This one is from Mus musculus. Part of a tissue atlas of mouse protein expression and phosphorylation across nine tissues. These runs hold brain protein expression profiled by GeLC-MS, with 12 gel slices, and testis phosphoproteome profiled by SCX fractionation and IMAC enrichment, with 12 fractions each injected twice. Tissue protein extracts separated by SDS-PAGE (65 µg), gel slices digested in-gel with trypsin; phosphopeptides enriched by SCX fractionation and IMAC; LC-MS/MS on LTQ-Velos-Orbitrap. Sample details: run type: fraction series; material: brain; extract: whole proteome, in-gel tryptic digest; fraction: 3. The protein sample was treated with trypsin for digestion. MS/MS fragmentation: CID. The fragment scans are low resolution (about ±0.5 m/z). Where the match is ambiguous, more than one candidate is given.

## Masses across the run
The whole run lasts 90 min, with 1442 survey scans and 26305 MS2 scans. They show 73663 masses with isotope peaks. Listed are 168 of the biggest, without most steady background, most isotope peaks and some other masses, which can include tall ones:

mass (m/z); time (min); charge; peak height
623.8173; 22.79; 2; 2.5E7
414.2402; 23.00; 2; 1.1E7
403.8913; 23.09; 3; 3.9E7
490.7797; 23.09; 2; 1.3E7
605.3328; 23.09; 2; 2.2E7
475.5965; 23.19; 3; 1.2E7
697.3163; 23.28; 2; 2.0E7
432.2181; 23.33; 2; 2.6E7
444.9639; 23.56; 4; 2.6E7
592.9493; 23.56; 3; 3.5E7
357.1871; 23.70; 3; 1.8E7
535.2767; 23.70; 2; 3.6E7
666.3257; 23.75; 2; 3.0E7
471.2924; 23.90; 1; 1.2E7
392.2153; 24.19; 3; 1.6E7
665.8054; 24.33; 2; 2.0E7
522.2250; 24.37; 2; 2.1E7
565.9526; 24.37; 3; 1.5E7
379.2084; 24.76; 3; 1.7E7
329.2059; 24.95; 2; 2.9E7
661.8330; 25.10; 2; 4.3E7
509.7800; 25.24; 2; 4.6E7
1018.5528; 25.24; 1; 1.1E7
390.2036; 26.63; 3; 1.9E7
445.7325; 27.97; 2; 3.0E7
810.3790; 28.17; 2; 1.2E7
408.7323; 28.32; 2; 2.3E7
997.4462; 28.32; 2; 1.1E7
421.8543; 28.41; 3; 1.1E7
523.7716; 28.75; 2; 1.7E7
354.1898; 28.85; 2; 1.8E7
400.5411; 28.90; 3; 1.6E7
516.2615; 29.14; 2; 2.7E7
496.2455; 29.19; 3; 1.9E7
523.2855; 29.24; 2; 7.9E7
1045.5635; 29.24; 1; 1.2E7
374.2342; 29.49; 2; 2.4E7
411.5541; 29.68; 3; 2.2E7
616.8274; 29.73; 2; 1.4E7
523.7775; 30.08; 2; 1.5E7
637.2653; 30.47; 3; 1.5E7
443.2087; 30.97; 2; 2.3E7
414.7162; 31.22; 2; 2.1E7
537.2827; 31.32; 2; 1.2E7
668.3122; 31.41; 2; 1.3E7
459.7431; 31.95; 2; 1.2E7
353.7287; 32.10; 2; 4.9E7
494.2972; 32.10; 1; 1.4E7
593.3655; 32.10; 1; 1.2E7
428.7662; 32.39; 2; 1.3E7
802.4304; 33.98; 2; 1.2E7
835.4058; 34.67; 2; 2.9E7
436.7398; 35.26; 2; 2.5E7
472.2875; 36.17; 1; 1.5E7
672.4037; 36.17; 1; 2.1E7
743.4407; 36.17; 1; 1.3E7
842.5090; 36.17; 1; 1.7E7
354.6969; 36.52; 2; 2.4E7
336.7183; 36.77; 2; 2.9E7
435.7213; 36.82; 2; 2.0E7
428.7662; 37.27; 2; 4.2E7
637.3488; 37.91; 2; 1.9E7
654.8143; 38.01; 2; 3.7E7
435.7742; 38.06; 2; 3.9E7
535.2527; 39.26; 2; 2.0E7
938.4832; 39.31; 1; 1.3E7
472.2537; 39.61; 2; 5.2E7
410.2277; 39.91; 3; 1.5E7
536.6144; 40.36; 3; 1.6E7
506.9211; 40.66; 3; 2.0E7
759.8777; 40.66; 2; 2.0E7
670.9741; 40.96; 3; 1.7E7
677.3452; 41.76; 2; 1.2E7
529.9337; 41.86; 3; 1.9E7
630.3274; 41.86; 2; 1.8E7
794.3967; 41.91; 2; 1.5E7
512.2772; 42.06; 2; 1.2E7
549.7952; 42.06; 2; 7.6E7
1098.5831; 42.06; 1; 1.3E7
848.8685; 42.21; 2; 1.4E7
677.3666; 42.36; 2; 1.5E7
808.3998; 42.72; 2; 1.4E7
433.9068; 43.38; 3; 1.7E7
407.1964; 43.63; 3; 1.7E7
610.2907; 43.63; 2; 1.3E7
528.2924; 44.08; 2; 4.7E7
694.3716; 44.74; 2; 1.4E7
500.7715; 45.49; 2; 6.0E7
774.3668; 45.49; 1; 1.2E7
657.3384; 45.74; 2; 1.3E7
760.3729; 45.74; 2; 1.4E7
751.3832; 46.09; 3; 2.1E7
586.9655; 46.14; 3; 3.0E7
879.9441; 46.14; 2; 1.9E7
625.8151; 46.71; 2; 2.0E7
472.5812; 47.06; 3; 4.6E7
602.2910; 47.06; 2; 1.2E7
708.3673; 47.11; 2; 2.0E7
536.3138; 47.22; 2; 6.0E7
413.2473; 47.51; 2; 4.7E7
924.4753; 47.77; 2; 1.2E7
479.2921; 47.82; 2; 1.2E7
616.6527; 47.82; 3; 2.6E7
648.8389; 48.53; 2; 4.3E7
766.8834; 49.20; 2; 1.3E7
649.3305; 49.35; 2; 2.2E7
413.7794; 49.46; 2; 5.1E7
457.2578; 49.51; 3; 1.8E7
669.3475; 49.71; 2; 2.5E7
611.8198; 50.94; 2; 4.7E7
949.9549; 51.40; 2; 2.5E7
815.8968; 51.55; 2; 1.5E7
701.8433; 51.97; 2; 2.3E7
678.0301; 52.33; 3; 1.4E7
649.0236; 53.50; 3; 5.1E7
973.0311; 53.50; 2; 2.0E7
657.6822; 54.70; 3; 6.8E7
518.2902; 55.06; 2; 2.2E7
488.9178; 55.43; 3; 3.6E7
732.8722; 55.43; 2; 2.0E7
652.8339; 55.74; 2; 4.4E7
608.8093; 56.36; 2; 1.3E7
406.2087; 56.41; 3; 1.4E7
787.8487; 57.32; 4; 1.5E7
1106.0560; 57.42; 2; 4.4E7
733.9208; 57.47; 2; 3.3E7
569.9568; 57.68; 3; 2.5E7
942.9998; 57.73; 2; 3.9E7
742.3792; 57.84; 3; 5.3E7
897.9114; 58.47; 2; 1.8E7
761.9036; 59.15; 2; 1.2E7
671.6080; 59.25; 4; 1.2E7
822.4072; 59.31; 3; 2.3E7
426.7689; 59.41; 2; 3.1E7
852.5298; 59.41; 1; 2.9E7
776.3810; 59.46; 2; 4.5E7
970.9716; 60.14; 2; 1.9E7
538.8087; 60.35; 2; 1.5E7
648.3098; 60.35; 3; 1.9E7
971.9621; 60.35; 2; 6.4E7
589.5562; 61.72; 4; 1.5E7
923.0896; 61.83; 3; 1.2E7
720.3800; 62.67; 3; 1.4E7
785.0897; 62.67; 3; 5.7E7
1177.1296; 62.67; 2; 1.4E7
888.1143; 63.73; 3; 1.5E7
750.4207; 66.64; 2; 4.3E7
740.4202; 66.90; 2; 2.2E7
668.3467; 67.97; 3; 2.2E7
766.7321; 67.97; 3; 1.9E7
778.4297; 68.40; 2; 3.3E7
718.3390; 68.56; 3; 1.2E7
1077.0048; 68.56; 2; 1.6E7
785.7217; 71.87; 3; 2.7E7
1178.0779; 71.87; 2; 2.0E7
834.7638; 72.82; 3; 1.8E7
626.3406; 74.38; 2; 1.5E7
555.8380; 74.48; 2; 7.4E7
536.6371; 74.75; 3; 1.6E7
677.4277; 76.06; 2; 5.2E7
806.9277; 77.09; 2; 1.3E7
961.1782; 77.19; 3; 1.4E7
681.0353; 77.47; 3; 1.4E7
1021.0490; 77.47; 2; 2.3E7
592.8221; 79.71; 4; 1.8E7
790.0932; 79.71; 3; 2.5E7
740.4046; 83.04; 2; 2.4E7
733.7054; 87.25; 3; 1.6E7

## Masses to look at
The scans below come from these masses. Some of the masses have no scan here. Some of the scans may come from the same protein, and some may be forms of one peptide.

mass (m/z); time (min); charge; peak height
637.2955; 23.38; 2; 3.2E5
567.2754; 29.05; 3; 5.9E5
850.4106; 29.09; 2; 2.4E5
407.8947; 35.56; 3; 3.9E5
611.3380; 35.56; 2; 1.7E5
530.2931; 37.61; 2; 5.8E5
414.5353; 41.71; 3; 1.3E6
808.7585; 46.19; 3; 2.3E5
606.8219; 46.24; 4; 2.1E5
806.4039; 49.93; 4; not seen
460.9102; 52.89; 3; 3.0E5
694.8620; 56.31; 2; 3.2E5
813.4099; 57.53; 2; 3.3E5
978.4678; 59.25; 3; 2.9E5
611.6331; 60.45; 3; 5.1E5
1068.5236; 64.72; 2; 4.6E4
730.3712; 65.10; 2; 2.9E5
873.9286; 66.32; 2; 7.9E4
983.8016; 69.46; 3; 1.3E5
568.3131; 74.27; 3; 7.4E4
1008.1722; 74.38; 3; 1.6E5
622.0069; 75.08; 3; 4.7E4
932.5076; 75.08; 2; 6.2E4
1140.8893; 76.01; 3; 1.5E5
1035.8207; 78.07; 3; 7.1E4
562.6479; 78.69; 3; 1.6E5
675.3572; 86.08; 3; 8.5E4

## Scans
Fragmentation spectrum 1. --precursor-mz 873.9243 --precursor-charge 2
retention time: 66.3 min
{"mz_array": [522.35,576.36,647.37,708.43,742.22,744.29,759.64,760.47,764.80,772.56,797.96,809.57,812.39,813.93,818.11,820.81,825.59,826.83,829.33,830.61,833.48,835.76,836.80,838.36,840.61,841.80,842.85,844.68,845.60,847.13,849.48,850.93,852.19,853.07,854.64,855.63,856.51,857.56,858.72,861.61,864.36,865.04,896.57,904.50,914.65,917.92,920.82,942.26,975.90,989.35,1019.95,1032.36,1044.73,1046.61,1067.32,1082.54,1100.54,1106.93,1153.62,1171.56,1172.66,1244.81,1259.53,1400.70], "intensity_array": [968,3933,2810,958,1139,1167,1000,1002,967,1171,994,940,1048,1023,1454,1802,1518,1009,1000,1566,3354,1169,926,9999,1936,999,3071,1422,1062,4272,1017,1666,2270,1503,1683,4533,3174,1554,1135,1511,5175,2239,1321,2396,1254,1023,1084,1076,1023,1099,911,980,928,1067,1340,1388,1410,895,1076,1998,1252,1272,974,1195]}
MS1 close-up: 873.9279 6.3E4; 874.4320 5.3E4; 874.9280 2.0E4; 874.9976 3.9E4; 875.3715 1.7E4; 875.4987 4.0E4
Assignment: TLLSLEDAAWASC(cam)GPR
ID confidence: probable, 90%
Protein: Rho guanine nucleotide exchange factor 10-like protein (Arhgef10l, A2AWP8)
Assignments: y5+ = 576.36, y6+ = 647.37, y7+ = 833.48, y8+ = 904.50, b7+ = 772.56, b9+ = 914.65, b10+ = 1100.54, b8-H2O+ = 825.59, b9-H2O+ = 896.57, b10-H2O+ = 1082.54, b11-H2O+ = 1153.62, b13-H2O+ = 1400.70, precursor-H2O++ = 865.04

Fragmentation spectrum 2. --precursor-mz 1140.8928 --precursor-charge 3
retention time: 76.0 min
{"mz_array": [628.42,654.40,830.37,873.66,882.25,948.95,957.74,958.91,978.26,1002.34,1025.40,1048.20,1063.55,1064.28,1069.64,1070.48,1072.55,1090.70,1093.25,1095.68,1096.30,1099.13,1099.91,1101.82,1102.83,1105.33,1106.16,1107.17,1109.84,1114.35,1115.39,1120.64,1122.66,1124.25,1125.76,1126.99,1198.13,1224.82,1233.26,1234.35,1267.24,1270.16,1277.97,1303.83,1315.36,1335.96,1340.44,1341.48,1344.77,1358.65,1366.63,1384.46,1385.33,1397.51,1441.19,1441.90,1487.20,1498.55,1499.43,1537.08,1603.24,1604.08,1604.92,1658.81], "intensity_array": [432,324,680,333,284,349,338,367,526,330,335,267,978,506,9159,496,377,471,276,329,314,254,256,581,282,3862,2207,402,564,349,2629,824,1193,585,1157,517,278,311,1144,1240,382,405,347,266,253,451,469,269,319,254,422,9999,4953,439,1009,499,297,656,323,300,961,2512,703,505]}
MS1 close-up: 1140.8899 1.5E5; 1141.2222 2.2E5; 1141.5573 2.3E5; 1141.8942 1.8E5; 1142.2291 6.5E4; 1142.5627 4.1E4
Assignment: SQPIDIPGFPVC(cam)HLNSPGTTTEDSELPGWLR
ID confidence: probable, 90%
Protein: Mitogen-activated protein kinase kinase kinase 5 (Map3k5, O35099)
Assignments: y5+ = 628.42, y9+ = 1072.55, y25++ = 1384.46, y26++ = 1441.19, y29++ = 1603.24, y29+++ = 1069.64, b6+ = 654.40, y29-H2O+++ or y29-NH3+++ = 1063.55

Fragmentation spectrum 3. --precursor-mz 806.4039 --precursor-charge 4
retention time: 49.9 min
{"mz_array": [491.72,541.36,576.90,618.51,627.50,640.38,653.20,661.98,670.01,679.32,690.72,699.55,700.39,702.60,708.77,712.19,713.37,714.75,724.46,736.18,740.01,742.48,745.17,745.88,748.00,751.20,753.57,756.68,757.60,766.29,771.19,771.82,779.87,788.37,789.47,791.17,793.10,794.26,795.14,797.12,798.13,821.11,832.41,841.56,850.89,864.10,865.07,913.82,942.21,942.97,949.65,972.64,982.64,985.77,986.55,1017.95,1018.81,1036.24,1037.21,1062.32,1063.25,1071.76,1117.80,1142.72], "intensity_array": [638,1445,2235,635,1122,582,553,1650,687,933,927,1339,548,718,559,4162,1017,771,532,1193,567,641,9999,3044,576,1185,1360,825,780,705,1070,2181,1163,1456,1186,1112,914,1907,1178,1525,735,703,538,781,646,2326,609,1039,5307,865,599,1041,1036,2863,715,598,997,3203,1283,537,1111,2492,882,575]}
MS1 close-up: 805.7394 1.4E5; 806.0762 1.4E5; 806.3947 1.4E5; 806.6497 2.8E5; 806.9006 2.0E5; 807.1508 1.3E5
Assignment: RPQAITEDAVATSGVSTLSSTVSHDSQNAHR
ID confidence: probable, 90%
Protein: Mitogen-activated protein kinase kinase kinase 5 (Map3k5, O35099)
Assignments: y6+ = 712.19, y12++ = 670.01, y16++ = 864.10, y17++ = 913.82, y18++ = 942.21, y19++ = 985.77, y20++ = 1036.24, y21++ = 1071.76, b9+ = 982.64, b9++ = 491.72, b11++ = 576.90, b12++ = 627.50, b14++ = 699.55, y6+ M+1 = 713.37

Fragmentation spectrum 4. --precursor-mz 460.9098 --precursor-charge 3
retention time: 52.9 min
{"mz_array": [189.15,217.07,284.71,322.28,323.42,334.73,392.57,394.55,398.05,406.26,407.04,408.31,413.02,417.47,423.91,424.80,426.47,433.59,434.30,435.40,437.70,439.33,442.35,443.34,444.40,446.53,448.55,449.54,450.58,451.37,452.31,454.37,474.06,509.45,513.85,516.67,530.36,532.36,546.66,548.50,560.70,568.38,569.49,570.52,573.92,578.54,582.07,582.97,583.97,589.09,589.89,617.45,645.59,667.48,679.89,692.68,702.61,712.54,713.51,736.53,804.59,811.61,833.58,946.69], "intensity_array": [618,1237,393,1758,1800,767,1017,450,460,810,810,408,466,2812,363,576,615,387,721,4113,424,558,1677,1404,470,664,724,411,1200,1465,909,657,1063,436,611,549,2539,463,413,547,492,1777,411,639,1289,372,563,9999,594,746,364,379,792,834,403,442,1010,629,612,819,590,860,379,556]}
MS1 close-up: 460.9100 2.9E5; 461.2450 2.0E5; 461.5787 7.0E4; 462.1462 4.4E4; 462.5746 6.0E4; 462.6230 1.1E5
Assignment: SEFKDEPLLFR
ID confidence: secure, 99%
Protein: Phosphatidylinositol 3,4,5-trisphosphate-dependent Rac exchanger 2 protein (Prex2, Q3LAC4)
Assignments: y2+ = 322.28, y3+ = 435.40, y4+ = 548.50, y5+ = 645.59, y5++ = 323.42, y8++ = 509.45, y9++ = 582.97, b2+ = 217.07, b6+ = 736.53, b7+ = 833.58, b7++ = 417.47, b8+ = 946.69, b8++ = 474.06, y9-H2O++ = 573.92, a2+ = 189.15, b9++ or y4-H2O+ = 530.36

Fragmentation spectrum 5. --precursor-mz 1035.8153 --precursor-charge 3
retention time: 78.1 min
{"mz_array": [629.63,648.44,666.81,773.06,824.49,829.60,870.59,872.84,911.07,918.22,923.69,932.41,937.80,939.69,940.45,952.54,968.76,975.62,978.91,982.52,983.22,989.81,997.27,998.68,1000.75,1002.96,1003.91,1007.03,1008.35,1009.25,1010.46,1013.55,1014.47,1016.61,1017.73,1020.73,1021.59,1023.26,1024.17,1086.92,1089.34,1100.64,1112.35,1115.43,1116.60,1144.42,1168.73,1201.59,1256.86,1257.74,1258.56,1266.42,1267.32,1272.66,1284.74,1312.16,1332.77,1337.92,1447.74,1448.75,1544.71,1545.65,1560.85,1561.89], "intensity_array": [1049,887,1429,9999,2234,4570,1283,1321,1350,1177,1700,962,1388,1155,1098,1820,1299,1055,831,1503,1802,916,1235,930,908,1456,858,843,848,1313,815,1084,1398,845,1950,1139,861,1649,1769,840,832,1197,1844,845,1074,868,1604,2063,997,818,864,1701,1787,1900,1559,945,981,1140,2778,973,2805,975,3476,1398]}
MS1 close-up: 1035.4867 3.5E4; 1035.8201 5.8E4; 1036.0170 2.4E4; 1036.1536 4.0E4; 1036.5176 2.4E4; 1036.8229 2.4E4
Assignment: SFPVAAPVLC(cam)IEYIPDPEEEAEGAEESR picked at isotope +1
ID confidence: probable, 90%
Protein: Rho guanine nucleotide exchange factor 10-like protein (Arhgef10l, A2AWP8)
Assignments: y6+ = 648.44, y12++ = 666.81, y14+ = 1544.71, y14++ = 773.06, y16++ = 911.07, y17++ = 975.62, y19++ = 1112.35, y20++ = 1168.73, y24++ = 1337.92, b12+ = 1284.74, b13+ = 1447.74, b14+ = 1560.85, y15++ or b15++ = 829.60, b13+ M+1 = 1448.75, y14+ M+1 = 1545.65, b14+ M+1 = 1561.89

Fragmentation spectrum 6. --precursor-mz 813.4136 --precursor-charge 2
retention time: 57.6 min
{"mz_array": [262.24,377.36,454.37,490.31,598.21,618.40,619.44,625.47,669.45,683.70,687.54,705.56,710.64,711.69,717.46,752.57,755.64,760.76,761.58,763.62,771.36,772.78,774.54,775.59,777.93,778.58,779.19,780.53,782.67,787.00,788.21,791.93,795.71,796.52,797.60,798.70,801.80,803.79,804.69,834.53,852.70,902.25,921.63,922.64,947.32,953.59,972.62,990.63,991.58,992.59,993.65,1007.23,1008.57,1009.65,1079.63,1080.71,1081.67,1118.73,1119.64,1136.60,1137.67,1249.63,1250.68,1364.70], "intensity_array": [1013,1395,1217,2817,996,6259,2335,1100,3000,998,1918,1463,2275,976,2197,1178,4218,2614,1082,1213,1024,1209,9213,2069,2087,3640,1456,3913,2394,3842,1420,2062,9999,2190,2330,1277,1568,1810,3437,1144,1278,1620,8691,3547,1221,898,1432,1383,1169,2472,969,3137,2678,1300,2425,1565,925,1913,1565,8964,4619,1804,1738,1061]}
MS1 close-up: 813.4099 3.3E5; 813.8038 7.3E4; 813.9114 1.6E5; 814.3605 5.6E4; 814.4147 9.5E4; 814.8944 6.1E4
Assignment: TSTSLGSAFGVQLDSR
ID confidence: secure, 99%
Protein: Phosphatidylinositol 3,4,5-trisphosphate-dependent Rac exchanger 2 protein (Prex2, Q3LAC4)
Assignments: y5+ = 618.40, y6+ = 717.46, y7+ = 774.54, y8+ = 921.63, y9+ = 992.59, y10+ = 1079.63, y11+ = 1136.60, y12++ = 625.47, b11+ = 1008.57, b14+ = 1364.70, b9-H2O+ = 834.53, b11-H2O+ = 990.63, y2+ or a3+ = 262.24, y3+ or b4+ = 377.36, y4+ or b5+ = 490.31, y12+ or b13+ = 1249.63, precursor-H2O++ = 804.69, y5+ M+1 = 619.44, y7+ M+1 = 775.59, y8+ M+1 = 922.64, y9+ M+1 = 993.65, b11+ M+1 = 1009.65, y10+ M+1 = 1080.71, y11+ M+1 = 1137.67

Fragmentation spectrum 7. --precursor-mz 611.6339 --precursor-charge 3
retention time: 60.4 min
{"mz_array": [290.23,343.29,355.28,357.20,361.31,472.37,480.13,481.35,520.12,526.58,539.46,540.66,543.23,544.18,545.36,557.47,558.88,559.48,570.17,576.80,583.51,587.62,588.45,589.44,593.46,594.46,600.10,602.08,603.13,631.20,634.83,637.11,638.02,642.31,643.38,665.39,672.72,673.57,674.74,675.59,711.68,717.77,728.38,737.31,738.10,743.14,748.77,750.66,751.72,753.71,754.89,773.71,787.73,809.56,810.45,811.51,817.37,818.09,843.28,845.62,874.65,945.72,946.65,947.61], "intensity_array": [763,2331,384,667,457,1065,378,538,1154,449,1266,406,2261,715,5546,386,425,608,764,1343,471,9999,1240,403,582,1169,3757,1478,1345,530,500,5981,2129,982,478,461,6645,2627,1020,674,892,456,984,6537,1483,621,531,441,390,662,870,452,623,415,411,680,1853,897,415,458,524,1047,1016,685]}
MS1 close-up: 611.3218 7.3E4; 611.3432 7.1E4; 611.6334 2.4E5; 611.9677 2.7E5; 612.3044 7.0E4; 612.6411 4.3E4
Assignment: EAC(cam)EAVGATLETLHFGK
ID confidence: probable, 90%
Protein: Mitogen-activated protein kinase kinase kinase 5 (Map3k5, O35099)
Assignments: y10++ = 558.88, y11++ = 587.62, y12++ = 637.11, y13++ = 672.72, y14++ = 737.31, y15++ = 817.37, y15+++ = 545.36, b3+ = 361.31, b5-H2O+ = 543.23, b6-H2O+ = 642.31, b5-H2O+ M+1 = 544.18, b6-H2O+ M+1 = 643.38

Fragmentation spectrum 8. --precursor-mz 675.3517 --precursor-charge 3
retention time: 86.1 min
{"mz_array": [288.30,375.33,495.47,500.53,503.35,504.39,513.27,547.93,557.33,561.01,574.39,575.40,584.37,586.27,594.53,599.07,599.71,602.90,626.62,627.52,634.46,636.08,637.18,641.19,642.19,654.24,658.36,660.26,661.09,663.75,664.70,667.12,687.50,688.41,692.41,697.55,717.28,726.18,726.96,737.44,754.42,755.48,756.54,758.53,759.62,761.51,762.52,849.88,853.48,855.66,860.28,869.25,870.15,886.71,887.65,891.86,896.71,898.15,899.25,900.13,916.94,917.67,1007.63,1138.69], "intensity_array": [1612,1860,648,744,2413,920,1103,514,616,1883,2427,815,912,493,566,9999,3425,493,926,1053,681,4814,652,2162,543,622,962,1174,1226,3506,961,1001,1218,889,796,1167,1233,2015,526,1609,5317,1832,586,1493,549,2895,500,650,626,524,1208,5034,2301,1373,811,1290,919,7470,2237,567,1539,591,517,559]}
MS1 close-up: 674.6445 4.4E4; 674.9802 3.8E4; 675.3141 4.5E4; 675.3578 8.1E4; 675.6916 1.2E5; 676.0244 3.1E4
Assignment: QDPWNLPSSIQALAQSIR
ID confidence: probable, 90%
Protein: Phosphatidylinositol 3,4,5-trisphosphate-dependent Rac exchanger 2 protein (Prex2, Q3LAC4)
Assignments: y2+ = 288.30, y3+ = 375.33, y4+ = 503.35, y5+ = 574.39, y6+ = 687.50, y7+ = 758.53, y8+ = 886.71, y9++ = 500.53, y12++ = 636.08, y13++ = 692.41, b5+ = 641.19, b6+ = 754.42, b9++ = 513.27, b10+ = 1138.69, b13++ = 726.18, b14++ = 761.51, b16++ = 869.25, y5-NH3+ = 557.33, b6-NH3+ = 737.44, b10-H2O++ = 561.01, y4+ M+1 = 504.39, y5+ M+1 = 575.40, b5+ M+1 = 642.19, b6+ M+1 = 755.48, y7+ M+1 = 759.62, y8+ M+1 = 887.65

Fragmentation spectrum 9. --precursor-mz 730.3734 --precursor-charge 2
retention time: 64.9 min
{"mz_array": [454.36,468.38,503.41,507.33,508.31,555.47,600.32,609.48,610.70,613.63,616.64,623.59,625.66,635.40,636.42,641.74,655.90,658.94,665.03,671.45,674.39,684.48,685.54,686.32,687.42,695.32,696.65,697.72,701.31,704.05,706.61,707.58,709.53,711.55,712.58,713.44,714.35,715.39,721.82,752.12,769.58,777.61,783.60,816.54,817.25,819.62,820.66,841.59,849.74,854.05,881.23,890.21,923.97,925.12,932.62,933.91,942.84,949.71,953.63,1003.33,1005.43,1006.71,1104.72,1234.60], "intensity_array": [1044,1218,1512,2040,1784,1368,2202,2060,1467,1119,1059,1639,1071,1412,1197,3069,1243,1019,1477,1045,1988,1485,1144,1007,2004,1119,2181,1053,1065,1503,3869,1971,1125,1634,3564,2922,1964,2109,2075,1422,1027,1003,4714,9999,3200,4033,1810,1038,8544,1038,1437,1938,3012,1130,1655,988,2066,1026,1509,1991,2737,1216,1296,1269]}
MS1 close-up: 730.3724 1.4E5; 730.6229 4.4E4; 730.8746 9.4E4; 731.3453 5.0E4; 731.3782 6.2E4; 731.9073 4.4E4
Assignment: LIDWLIAQGDC(cam)R
ID confidence: probable, 90%
Protein: Phosphatidylinositol 3,4,5-trisphosphate-dependent Rac exchanger 2 protein (Prex2, Q3LAC4)
Assignments: y4+ = 507.33, y5+ = 635.40, y6+ = 706.61, y7+ = 819.62, y8+ = 932.62, b5+ = 641.74, b8+ = 953.63, b5-H2O+ = 623.59, a5+ = 613.63, precursor-H2O++ = 721.82, y6+ M+1 = 707.58, y7+ M+1 = 820.66

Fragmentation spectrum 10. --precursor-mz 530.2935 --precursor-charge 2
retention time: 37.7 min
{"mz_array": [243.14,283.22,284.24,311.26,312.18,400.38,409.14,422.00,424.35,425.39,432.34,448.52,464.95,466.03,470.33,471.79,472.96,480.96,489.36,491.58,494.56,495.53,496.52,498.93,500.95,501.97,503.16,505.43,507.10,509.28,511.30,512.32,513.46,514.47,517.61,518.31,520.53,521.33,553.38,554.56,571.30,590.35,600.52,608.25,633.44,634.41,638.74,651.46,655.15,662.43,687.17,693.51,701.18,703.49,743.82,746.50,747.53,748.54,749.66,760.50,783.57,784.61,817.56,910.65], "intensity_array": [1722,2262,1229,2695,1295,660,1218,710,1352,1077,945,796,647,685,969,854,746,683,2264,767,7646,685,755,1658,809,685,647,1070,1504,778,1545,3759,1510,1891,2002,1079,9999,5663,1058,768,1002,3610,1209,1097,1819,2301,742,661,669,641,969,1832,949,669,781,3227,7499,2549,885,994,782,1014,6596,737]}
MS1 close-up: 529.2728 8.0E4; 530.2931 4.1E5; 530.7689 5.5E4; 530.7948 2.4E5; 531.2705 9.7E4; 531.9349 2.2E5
Assignment: LEGGLTGGLSR
ID confidence: secure, 99%
Protein: Formin-2 (Fmn2, Q9JL04)
Assignments: y4+ = 432.34, y5+ = 489.36, y6+ = 590.35, y7+ = 703.49, y8+ = 760.50, y9+ = 817.56, b2+ = 243.14, b5+ = 470.33, b6+ = 571.30, b6-H2O+ = 553.38

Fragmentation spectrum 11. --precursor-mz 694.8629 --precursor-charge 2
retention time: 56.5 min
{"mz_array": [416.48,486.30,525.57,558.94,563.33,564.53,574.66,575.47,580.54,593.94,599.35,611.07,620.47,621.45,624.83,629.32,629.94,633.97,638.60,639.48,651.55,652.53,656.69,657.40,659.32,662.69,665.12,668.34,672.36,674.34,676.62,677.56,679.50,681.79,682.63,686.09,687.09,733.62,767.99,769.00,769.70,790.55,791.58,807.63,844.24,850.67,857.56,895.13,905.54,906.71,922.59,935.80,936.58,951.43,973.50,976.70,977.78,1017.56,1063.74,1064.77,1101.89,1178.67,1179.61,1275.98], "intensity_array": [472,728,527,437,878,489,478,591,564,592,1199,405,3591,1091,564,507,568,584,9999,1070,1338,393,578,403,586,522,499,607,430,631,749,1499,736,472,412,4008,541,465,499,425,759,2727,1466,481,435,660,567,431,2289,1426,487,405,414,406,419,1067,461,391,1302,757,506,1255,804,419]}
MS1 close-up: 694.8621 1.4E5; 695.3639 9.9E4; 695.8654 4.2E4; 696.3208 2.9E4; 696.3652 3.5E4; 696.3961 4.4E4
Assignment: IPDSADGLGFQIR
ID confidence: secure, 99%
Protein: Phosphatidylinositol 3,4,5-trisphosphate-dependent Rac exchanger 2 protein (Prex2, Q3LAC4)
Assignments: y3+ = 416.48, y4+ = 563.33, y5+ = 620.47, y6+ = 733.62, y7+ = 790.55, y8+ = 905.54, y9+ = 976.70, y10+ = 1063.74, y11+ = 1178.67, y12++ = 638.60, b6+ = 599.35, b10+ = 973.50, precursor-H2O++ = 686.09, y5+ M+1 = 621.45, y7+ M+1 = 791.58, y8+ M+1 = 906.71, y9+ M+1 = 977.78, y10+ M+1 = 1064.77, y11+ M+1 = 1179.61

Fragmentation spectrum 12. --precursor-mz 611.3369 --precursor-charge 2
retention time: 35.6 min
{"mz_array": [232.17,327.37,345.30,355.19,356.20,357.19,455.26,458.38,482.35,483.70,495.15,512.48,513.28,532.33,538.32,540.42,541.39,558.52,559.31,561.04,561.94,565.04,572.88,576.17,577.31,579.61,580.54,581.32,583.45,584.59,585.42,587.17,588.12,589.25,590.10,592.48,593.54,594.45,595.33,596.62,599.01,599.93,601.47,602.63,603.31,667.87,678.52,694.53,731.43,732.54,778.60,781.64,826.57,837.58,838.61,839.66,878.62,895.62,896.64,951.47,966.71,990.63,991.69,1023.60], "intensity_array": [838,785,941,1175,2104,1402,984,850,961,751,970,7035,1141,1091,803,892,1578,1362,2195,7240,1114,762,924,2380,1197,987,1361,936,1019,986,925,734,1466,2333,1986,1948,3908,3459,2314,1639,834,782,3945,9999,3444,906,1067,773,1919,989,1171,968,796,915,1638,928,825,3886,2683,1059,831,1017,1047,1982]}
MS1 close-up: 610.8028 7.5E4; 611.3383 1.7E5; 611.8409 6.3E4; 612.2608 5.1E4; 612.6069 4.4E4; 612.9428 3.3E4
Assignment: TPGAGGSVHLLGR
ID confidence: secure, 99%
Protein: Formin-2 (Fmn2, Q9JL04)
Assignments: y2+ = 232.17, y3+ = 345.30, y4+ = 458.38, y6+ = 694.53, y7+ = 781.64, y8+ = 838.61, y9+ = 895.62, y10+ = 966.71, y10++ = 483.70, y11+ = 1023.60, y11++ = 512.48, y12++ = 561.04, b11+ = 990.63, a5+ = 356.20, precursor-H2O++ = 602.63, precursor-NH3++ = 603.31, y8+ M+1 = 839.66, y9+ M+1 = 896.64

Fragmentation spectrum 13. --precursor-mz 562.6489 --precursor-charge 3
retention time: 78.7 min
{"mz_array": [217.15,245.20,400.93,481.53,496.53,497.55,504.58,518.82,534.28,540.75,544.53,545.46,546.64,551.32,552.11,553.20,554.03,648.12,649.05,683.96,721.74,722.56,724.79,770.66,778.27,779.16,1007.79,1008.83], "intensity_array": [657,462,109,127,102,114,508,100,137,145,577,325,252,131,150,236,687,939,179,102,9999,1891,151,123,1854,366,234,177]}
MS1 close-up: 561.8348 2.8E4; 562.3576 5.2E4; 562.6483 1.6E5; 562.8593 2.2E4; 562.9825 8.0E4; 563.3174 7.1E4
Assignment: MLFSNIEEILIVHK
ID confidence: probable, 90%
Protein: Phosphatidylinositol 3,4,5-trisphosphate-dependent Rac exchanger 2 protein (Prex2, Q3LAC4)
Assignments: y11++ = 648.12, y12++ = 721.74, y13++ = 778.27, b2+ = 245.20, a2+ = 217.15

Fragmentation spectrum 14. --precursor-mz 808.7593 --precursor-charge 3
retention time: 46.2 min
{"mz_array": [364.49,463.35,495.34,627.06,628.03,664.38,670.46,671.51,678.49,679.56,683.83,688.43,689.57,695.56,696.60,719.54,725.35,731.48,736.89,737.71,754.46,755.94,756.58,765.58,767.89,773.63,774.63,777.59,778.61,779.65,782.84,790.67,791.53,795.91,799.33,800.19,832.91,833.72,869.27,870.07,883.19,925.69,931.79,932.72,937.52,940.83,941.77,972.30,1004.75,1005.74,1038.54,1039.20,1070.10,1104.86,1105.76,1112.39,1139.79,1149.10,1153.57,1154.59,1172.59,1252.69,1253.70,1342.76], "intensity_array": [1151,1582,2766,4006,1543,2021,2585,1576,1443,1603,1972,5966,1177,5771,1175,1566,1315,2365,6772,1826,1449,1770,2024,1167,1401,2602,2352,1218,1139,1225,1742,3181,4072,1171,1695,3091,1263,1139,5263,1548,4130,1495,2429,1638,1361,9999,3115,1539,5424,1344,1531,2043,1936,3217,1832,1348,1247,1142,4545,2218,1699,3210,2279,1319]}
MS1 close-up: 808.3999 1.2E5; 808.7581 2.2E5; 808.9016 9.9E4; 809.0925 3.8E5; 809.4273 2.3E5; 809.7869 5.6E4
Assignment: SEAEKDTVQALPVRPDLPETTK
ID confidence: secure, 99%
Protein: Formin-2 (Fmn2, Q9JL04)
Assignments: y6+ = 688.43, y11+ = 1252.69, y11++ = 627.06, y12++ = 683.83, y14++ = 782.84, y15++ = 832.91, y16++ = 883.19, y17++ = 940.83, y18++ = 1004.75, y20++ = 1104.86, y20+++ = 736.89, b11+ = 1172.59, b16++ = 869.27, b17++ = 925.69, b21++ = 1139.79, y6-H2O+ or y18+++ = 670.46, b19++ or y9-H2O+ = 1038.54, y6+ M+1 = 689.57, y11+ M+1 = 1253.70

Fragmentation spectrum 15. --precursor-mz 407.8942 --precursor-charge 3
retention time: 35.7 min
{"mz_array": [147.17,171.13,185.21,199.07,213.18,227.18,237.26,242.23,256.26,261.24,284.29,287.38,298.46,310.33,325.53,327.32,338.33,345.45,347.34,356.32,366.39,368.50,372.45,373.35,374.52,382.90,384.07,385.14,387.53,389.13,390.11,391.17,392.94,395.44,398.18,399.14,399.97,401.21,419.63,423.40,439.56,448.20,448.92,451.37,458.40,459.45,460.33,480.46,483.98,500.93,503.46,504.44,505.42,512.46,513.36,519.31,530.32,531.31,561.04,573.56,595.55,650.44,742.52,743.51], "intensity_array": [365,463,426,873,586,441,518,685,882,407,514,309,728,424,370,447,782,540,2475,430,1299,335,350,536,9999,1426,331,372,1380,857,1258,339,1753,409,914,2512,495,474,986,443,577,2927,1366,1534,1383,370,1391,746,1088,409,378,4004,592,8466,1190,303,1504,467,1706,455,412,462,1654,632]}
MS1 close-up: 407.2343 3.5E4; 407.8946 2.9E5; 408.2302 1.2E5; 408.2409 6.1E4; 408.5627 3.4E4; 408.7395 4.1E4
Same neutral mass as scan 12, in a different charge state and at about the same time. Recurring here: that scan's y4+, y10++, y11++ and y12++.
Assignment: TPGAGGSVHLLGR
ID confidence: secure, 99%
Protein: Formin-2 (Fmn2, Q9JL04)
Assignments: y4+ = 458.40, y5+ = 595.55, y8++ = 419.63, y9++ = 448.20, y10++ = 483.98, y11++ = 512.46, y12++ = 561.04, y12+++ = 374.52, b2+ = 199.07, b3+ = 256.26, b5-H2O+ = 366.39, a2+ = 171.13, y4+ M+1 = 459.45

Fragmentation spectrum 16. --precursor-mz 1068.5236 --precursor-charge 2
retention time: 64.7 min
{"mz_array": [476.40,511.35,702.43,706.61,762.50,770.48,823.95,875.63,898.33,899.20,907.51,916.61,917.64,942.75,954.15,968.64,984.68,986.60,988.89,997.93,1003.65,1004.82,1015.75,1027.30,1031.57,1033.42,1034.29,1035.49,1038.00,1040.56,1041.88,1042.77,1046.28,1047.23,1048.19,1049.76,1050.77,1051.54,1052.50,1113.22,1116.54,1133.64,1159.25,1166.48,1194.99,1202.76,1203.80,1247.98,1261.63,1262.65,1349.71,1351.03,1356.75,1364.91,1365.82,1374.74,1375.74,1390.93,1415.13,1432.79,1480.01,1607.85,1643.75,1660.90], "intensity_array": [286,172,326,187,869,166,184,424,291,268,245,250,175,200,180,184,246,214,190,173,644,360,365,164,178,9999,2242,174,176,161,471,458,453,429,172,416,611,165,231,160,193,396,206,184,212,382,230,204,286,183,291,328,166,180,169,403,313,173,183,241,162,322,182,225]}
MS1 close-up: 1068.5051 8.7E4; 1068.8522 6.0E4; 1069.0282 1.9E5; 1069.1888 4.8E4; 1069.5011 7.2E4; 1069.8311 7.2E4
Assignment: DNISVEEFQAQINTASLEK
ID confidence: probable, 90%
Protein: Phosphatidylinositol 3,4,5-trisphosphate-dependent Rac exchanger 2 protein (Prex2, Q3LAC4)
Assignments: y4+ = 476.40, y7+ = 762.50, y8+ = 875.63, y9+ = 1003.65, y11+ = 1202.76, y12+ = 1349.71, y14+ = 1607.85, b10+ = 1133.64, b11+ = 1261.63, b12+ = 1374.74, b15+ = 1660.90, y9-NH3+ = 986.60, b8-H2O+ = 916.61, b12-H2O+ = 1356.75, b8-H2O+ M+1 = 917.64, y9+ M+1 = 1004.82, y11+ M+1 = 1203.80, b11+ M+1 = 1262.65, b12+ M+1 = 1375.74

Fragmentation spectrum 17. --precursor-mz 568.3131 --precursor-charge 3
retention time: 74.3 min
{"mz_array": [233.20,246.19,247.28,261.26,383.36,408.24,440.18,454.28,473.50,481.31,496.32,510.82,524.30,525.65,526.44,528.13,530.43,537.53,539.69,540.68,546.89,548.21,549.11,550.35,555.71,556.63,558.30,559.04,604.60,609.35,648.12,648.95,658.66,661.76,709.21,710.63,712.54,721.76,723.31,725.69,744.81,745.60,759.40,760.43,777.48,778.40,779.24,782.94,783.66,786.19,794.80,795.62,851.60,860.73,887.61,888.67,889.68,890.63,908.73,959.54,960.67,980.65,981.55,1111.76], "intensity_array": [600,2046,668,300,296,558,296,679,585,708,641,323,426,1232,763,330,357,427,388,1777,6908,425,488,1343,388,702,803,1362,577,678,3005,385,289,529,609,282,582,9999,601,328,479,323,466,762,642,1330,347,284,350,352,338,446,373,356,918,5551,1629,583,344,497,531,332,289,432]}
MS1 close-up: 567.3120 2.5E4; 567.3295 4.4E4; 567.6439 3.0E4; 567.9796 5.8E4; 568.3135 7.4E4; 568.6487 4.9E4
Against scan 13, the neutral mass is about 16.99 Da heavier. Shared peaks include scan 13's y11++, y12++ and y13++.
Assignment: M(ox)LFSN(deam)IEEILIVHK
ID confidence: favoured, 80%
Lower-ranked matches: M(ox)LFSNIEEILIVHK picked at isotope +1, outside chance, 10%
The 1 Da shift has two readings: isotope or deamidation.
Protein: Phosphatidylinositol 3,4,5-trisphosphate-dependent Rac exchanger 2 protein (Prex2, Q3LAC4)
Assignments for the first candidate: y3+ = 383.36, y4+ = 496.32, y5+ = 609.35, y7+ = 851.60, y8+ = 980.65, y9++ = 546.89, y11++ = 648.12, y12++ = 721.76, y13++ = 778.40, b3+ = 408.24, b6+ = 723.31, a2+ = 233.20

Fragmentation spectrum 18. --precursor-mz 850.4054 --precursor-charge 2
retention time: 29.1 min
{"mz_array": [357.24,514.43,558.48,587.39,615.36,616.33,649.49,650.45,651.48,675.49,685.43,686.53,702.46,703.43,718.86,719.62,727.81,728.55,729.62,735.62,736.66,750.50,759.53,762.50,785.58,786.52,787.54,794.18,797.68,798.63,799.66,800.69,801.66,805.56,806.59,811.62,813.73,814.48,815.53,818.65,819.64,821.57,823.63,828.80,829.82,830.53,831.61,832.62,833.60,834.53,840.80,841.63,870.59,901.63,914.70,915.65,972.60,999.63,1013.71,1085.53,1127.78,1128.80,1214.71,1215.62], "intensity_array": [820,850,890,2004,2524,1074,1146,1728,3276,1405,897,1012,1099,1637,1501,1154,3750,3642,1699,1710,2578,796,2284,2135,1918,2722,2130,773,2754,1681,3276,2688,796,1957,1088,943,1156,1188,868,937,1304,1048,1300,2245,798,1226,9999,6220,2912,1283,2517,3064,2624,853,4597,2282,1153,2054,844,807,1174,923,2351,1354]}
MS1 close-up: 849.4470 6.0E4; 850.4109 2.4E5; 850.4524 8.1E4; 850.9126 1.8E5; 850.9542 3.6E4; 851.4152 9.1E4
Assignment: IDQESQEAALTETHK
ID confidence: probable, 90%
Protein: Formin-2 (Fmn2, Q9JL04)
Assignments: y4+ = 514.43, y5+ = 615.36, y6+ = 728.55, y7+ = 799.66, y8+ = 870.59, y9+ = 999.63, y10+ = 1127.78, y11+ = 1214.71, y13++ = 736.66, y14++ = 794.18, b3+ = 357.24, b7+ = 830.53, b8+ = 901.63, b9+ = 972.60, b10+ = 1085.53, precursor-H2O++ = 841.63, y5+ M+1 = 616.33, y6+ M+1 = 729.62, y10+ M+1 = 1128.80, y11+ M+1 = 1215.62

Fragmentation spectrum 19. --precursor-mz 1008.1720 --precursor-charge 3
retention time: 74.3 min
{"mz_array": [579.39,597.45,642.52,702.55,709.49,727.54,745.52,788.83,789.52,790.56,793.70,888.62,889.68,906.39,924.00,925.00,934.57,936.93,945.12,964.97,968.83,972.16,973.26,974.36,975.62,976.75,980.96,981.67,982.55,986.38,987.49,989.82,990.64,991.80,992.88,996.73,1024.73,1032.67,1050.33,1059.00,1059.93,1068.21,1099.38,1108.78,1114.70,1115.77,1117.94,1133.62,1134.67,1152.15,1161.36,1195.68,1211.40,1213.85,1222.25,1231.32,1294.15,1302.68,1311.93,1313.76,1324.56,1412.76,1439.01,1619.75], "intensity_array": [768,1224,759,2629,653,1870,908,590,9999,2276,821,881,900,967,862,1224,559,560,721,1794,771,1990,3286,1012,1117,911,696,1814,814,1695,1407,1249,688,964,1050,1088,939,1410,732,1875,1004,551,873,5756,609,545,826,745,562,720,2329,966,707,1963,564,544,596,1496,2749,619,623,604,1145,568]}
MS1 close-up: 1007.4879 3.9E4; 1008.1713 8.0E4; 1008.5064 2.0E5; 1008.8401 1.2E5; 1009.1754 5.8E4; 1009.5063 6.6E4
Assignment: SISLPVPVLVEDTSSSSEYGSVSPDTELK
ID confidence: probable, 90%
Protein: Mitogen-activated protein kinase kinase kinase 5 (Map3k5, O35099)
Assignments: y6+ = 702.55, y7+ = 789.52, y9+ = 975.62, y10+ = 1032.67, y11+ = 1195.68, y18++ = 945.12, y23++ = 1213.85, y25++ = 1311.93, b6+ = 597.45, b20++ = 1024.73, b21++ = 1068.21, b22++ = 1117.94, b23++ = 1161.36, b28++ = 1439.01, b6-H2O+ = 579.39, b22-H2O++ = 1108.78, b23-H2O++ = 1152.15, y15++ or b8+ = 793.70, y8+ or b9-H2O+ = 888.62, y7+ M+1 = 790.56

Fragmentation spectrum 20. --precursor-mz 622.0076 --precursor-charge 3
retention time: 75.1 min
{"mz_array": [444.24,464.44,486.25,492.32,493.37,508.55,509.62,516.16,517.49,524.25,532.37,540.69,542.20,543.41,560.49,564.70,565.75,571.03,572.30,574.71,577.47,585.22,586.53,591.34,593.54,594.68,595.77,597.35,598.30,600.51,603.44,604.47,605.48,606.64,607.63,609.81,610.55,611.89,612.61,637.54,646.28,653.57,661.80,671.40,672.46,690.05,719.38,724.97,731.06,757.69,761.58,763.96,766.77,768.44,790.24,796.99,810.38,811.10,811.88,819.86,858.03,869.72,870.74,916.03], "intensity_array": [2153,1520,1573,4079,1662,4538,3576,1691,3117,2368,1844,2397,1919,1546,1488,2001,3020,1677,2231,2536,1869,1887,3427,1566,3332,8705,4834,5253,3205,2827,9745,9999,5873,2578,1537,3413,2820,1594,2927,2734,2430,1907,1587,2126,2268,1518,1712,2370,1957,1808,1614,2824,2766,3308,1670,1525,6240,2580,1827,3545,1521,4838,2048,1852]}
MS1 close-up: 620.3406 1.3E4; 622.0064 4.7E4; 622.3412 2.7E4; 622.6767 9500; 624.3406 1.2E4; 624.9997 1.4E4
Assignment: ILLALLEYSDSETQLR
ID confidence: probable, 90%
Protein: Phosphatidylinositol 3,4,5-trisphosphate-dependent Rac exchanger 2 protein (Prex2, Q3LAC4)
Assignments: y4+ = 517.49, y14++ = 819.86, b6+ = 637.54, b7+ = 766.77

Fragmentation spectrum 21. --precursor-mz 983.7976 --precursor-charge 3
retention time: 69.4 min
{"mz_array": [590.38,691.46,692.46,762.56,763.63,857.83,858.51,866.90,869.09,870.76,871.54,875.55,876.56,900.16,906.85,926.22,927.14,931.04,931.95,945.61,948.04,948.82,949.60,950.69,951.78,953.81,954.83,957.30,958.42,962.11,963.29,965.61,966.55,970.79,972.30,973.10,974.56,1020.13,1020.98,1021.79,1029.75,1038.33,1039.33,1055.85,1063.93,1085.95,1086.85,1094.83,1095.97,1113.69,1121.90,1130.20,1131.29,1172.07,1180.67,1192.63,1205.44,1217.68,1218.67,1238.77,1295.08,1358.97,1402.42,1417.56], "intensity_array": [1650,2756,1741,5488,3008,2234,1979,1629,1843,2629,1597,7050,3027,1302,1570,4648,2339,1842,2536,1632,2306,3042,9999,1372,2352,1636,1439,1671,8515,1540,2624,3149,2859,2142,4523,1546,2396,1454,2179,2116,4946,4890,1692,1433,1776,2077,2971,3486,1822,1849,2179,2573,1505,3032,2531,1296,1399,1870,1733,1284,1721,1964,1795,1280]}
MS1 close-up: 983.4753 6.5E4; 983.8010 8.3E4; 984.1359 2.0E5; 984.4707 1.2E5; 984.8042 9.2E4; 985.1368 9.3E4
Assignment: SDEHFVQNC(cam)TSLNSLNEVIATDLQSK
ID confidence: probable, 90%
Protein: Phosphatidylinositol 3,4,5-trisphosphate-dependent Rac exchanger 2 protein (Prex2, Q3LAC4)
Assignments: y5+ = 590.38, y6+ = 691.46, y7+ = 762.56, y8+ = 875.55, y9+ = 974.56, y11+ = 1217.68, b18++ = 1038.33, b19++ = 1094.83, b20++ = 1130.20, b21++ = 1180.67, b24++ = 1358.97, b25++ = 1402.42, b15++ or y16++ = 866.90, y7+ M+1 = 763.63, y8+ M+1 = 876.56

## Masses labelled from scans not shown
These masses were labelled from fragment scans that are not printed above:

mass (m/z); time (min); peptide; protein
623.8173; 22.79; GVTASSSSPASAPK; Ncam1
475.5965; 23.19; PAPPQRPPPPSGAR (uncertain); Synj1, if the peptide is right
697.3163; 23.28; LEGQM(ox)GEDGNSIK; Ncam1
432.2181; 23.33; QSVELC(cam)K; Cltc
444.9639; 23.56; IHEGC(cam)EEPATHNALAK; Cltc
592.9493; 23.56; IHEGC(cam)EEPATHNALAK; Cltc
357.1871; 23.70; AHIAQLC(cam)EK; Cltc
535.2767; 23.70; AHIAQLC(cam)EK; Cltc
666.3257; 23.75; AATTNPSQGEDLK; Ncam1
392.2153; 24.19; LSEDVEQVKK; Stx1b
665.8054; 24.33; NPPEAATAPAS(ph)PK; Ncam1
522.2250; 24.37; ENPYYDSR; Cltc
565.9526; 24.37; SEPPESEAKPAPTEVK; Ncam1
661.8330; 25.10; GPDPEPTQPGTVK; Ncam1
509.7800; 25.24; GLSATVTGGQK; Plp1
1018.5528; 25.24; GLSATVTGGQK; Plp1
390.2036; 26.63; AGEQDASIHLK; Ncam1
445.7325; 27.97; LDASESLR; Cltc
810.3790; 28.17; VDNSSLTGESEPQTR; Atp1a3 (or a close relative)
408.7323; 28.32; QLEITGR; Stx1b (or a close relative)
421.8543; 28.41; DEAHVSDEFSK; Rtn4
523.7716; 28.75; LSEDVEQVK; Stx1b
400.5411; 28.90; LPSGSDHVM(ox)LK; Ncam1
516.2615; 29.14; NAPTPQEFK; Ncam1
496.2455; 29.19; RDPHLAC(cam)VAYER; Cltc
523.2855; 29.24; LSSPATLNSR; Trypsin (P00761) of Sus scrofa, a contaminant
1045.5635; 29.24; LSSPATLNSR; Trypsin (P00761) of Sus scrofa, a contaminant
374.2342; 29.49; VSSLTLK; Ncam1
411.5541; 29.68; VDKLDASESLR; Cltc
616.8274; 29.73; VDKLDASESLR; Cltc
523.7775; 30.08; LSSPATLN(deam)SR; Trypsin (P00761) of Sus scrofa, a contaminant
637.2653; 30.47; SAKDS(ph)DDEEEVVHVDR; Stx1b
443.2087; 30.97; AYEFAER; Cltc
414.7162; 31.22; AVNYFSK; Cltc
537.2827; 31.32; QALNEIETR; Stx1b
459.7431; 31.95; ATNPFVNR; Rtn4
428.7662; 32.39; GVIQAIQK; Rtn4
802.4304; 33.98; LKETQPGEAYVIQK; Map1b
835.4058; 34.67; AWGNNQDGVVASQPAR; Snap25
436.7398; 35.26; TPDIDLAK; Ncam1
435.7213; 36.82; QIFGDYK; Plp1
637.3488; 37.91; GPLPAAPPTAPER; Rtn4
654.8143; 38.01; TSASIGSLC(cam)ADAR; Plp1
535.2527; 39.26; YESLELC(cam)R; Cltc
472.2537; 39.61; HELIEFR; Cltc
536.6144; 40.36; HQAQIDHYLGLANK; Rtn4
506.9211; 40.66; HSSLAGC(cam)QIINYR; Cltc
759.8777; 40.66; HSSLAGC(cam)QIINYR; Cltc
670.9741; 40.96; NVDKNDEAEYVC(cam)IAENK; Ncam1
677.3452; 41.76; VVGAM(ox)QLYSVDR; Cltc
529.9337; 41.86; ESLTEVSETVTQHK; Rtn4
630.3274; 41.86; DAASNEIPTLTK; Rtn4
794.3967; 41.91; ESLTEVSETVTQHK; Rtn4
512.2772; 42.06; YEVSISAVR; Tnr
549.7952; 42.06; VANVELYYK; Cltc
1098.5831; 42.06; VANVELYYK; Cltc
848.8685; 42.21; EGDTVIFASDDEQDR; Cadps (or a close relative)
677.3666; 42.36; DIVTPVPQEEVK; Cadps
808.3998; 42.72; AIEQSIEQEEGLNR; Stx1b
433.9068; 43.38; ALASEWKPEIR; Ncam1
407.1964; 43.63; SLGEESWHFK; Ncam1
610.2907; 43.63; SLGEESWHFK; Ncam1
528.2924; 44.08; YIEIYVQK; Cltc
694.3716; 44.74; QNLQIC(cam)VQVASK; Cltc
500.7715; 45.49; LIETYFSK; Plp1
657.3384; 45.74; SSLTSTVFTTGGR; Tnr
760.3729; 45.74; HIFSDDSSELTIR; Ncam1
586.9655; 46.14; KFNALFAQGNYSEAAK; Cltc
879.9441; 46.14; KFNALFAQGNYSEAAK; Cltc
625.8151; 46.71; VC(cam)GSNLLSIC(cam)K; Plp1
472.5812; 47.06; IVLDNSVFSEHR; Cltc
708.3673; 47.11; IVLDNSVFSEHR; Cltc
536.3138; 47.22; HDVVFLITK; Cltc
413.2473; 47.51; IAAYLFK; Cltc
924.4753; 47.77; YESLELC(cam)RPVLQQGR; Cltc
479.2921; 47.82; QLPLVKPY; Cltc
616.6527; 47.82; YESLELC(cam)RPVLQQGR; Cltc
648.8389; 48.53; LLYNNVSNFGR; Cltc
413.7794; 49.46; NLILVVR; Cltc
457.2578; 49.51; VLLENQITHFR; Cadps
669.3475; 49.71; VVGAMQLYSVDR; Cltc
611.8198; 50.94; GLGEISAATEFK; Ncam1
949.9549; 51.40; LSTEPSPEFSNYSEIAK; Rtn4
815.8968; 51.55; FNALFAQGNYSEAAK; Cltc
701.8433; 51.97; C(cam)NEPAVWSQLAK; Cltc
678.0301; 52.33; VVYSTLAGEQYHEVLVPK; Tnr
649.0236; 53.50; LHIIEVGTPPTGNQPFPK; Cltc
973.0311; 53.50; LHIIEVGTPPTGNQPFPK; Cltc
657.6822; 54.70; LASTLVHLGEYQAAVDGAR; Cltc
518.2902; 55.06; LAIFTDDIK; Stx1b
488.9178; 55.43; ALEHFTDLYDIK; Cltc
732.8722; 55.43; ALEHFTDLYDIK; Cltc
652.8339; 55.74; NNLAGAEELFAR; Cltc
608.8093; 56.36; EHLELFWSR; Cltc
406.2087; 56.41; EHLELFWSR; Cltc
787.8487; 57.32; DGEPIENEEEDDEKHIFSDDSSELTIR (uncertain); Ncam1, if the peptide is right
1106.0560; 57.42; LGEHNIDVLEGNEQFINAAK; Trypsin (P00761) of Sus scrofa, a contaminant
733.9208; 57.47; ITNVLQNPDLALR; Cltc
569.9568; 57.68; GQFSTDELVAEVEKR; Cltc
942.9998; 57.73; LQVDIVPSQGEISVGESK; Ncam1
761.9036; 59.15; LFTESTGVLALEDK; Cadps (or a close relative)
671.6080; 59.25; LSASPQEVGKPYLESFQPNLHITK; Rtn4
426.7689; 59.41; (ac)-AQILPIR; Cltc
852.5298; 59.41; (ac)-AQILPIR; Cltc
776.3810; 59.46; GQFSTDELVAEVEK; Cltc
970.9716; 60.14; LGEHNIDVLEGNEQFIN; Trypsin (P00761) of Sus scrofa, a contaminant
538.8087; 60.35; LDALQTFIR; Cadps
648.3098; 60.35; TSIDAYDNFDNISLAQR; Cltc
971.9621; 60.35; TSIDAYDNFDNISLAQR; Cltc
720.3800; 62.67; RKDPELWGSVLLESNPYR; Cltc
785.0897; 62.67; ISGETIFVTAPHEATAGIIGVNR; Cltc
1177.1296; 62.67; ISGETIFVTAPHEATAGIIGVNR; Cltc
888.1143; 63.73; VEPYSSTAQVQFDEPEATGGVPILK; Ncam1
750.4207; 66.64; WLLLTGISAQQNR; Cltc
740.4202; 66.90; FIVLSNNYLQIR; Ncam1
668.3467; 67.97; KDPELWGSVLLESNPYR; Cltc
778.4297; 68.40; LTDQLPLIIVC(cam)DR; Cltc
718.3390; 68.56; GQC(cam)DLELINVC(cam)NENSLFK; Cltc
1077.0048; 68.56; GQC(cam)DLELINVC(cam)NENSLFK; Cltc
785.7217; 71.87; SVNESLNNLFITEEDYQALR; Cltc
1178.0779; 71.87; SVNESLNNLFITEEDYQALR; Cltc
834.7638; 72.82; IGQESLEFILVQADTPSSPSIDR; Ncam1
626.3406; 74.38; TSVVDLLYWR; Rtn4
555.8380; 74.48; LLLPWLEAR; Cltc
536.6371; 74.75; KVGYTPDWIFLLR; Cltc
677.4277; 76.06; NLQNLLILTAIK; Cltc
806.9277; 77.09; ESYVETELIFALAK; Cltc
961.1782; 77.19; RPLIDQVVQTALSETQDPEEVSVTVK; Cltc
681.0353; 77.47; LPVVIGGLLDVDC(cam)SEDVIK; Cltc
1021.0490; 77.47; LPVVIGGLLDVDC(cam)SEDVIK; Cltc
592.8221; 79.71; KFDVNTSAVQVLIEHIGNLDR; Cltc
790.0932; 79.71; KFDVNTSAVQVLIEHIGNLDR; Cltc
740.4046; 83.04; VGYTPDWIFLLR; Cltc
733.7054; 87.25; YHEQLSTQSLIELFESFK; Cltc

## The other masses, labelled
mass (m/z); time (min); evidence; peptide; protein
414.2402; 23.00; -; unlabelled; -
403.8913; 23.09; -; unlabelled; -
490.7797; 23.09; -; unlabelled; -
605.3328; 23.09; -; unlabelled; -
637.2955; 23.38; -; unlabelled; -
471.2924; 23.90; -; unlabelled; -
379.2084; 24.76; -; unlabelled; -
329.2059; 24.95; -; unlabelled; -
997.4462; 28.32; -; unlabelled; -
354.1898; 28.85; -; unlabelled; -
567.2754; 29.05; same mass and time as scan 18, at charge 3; IDQESQEAALTETHK; Fmn2
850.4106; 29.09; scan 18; IDQESQEAALTETHK; Fmn2
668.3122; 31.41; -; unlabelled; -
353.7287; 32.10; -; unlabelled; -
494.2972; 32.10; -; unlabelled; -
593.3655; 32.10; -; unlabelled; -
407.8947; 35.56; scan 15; TPGAGGSVHLLGR; Fmn2
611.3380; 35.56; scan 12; TPGAGGSVHLLGR; Fmn2
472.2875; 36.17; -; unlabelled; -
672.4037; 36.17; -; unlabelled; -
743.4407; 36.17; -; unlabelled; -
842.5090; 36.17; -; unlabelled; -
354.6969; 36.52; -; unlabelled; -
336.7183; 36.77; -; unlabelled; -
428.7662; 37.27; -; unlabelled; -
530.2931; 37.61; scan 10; LEGGLTGGLSR; Fmn2
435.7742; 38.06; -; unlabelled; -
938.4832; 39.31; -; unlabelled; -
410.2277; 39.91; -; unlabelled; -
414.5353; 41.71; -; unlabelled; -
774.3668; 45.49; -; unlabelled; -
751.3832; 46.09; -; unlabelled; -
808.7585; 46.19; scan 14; SEAEKDTVQALPVRPDLPETTK; Fmn2
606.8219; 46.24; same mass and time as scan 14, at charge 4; SEAEKDTVQALPVRPDLPETTK; Fmn2
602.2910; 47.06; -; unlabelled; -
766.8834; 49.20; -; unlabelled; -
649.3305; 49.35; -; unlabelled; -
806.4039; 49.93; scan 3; RPQAITEDAVATSGVSTLSSTVSHDSQNAHR; Map3k5
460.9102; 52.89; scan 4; SEFKDEPLLFR; Prex2
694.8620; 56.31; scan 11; IPDSADGLGFQIR; Prex2
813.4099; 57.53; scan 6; TSTSLGSAFGVQLDSR; Prex2
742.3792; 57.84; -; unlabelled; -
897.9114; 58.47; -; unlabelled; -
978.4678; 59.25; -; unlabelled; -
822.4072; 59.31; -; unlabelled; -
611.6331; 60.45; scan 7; EAC(cam)EAVGATLETLHFGK; Map3k5
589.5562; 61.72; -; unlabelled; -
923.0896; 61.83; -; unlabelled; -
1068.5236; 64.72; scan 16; DNISVEEFQAQINTASLEK; Prex2
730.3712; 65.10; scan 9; LIDWLIAQGDC(cam)R; Prex2
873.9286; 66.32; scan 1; TLLSLEDAAWASC(cam)GPR; Arhgef10l
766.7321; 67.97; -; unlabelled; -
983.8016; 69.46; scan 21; SDEHFVQNC(cam)TSLNSLNEVIATDLQSK; Prex2
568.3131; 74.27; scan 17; M(ox)LFSN(deam)IEEILIVHK (uncertain); Prex2
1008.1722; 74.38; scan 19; SISLPVPVLVEDTSSSSEYGSVSPDTELK; Map3k5
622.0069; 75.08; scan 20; ILLALLEYSDSETQLR; Prex2
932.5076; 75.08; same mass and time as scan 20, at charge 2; ILLALLEYSDSETQLR; Prex2
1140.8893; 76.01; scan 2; SQPIDIPGFPVC(cam)HLNSPGTTTEDSELPGWLR; Map3k5
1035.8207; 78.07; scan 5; SFPVAAPVLC(cam)IEYIPDPEEEAEGAEESR picked at isotope +1; Arhgef10l
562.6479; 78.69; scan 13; MLFSNIEEILIVHK; Prex2
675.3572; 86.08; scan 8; QDPWNLPSSIQALAQSIR; Prex2

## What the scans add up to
- Scans 1 and 5: 2 peptides of Rho guanine nucleotide exchange factor 10-like protein (Arhgef10l, A2AWP8). These scans cover residues 852-879 and 974-989 of its 1280 residues.
- Scans 2, 3, 7 and 19: 4 peptides of Mitogen-activated protein kinase kinase kinase 5 (Map3k5, O35099). These scans cover residues 125-141, 971-999, 1216-1246 and 1295-1325 of its 1380 residues.
- Scans 4, 6, 8, 9, 11, 13, 16, 17, 20 and 21: 9 peptides of Phosphatidylinositol 3,4,5-trisphosphate-dependent Rac exchanger 2 protein (Prex2, Q3LAC4). These scans cover residues 64-77, 508-519, 544-554, 672-684, 851-876, 942-957, 1212-1229, 1239-1254 and 1414-1432 of its 1598 residues.
- Scans 10, 12, 14, 15 and 18: 4 peptides of Formin-2 (Fmn2, Q9JL04). These scans cover residues 243-264, 448-458, 470-482 and 1478-1492 of its 1578 residues.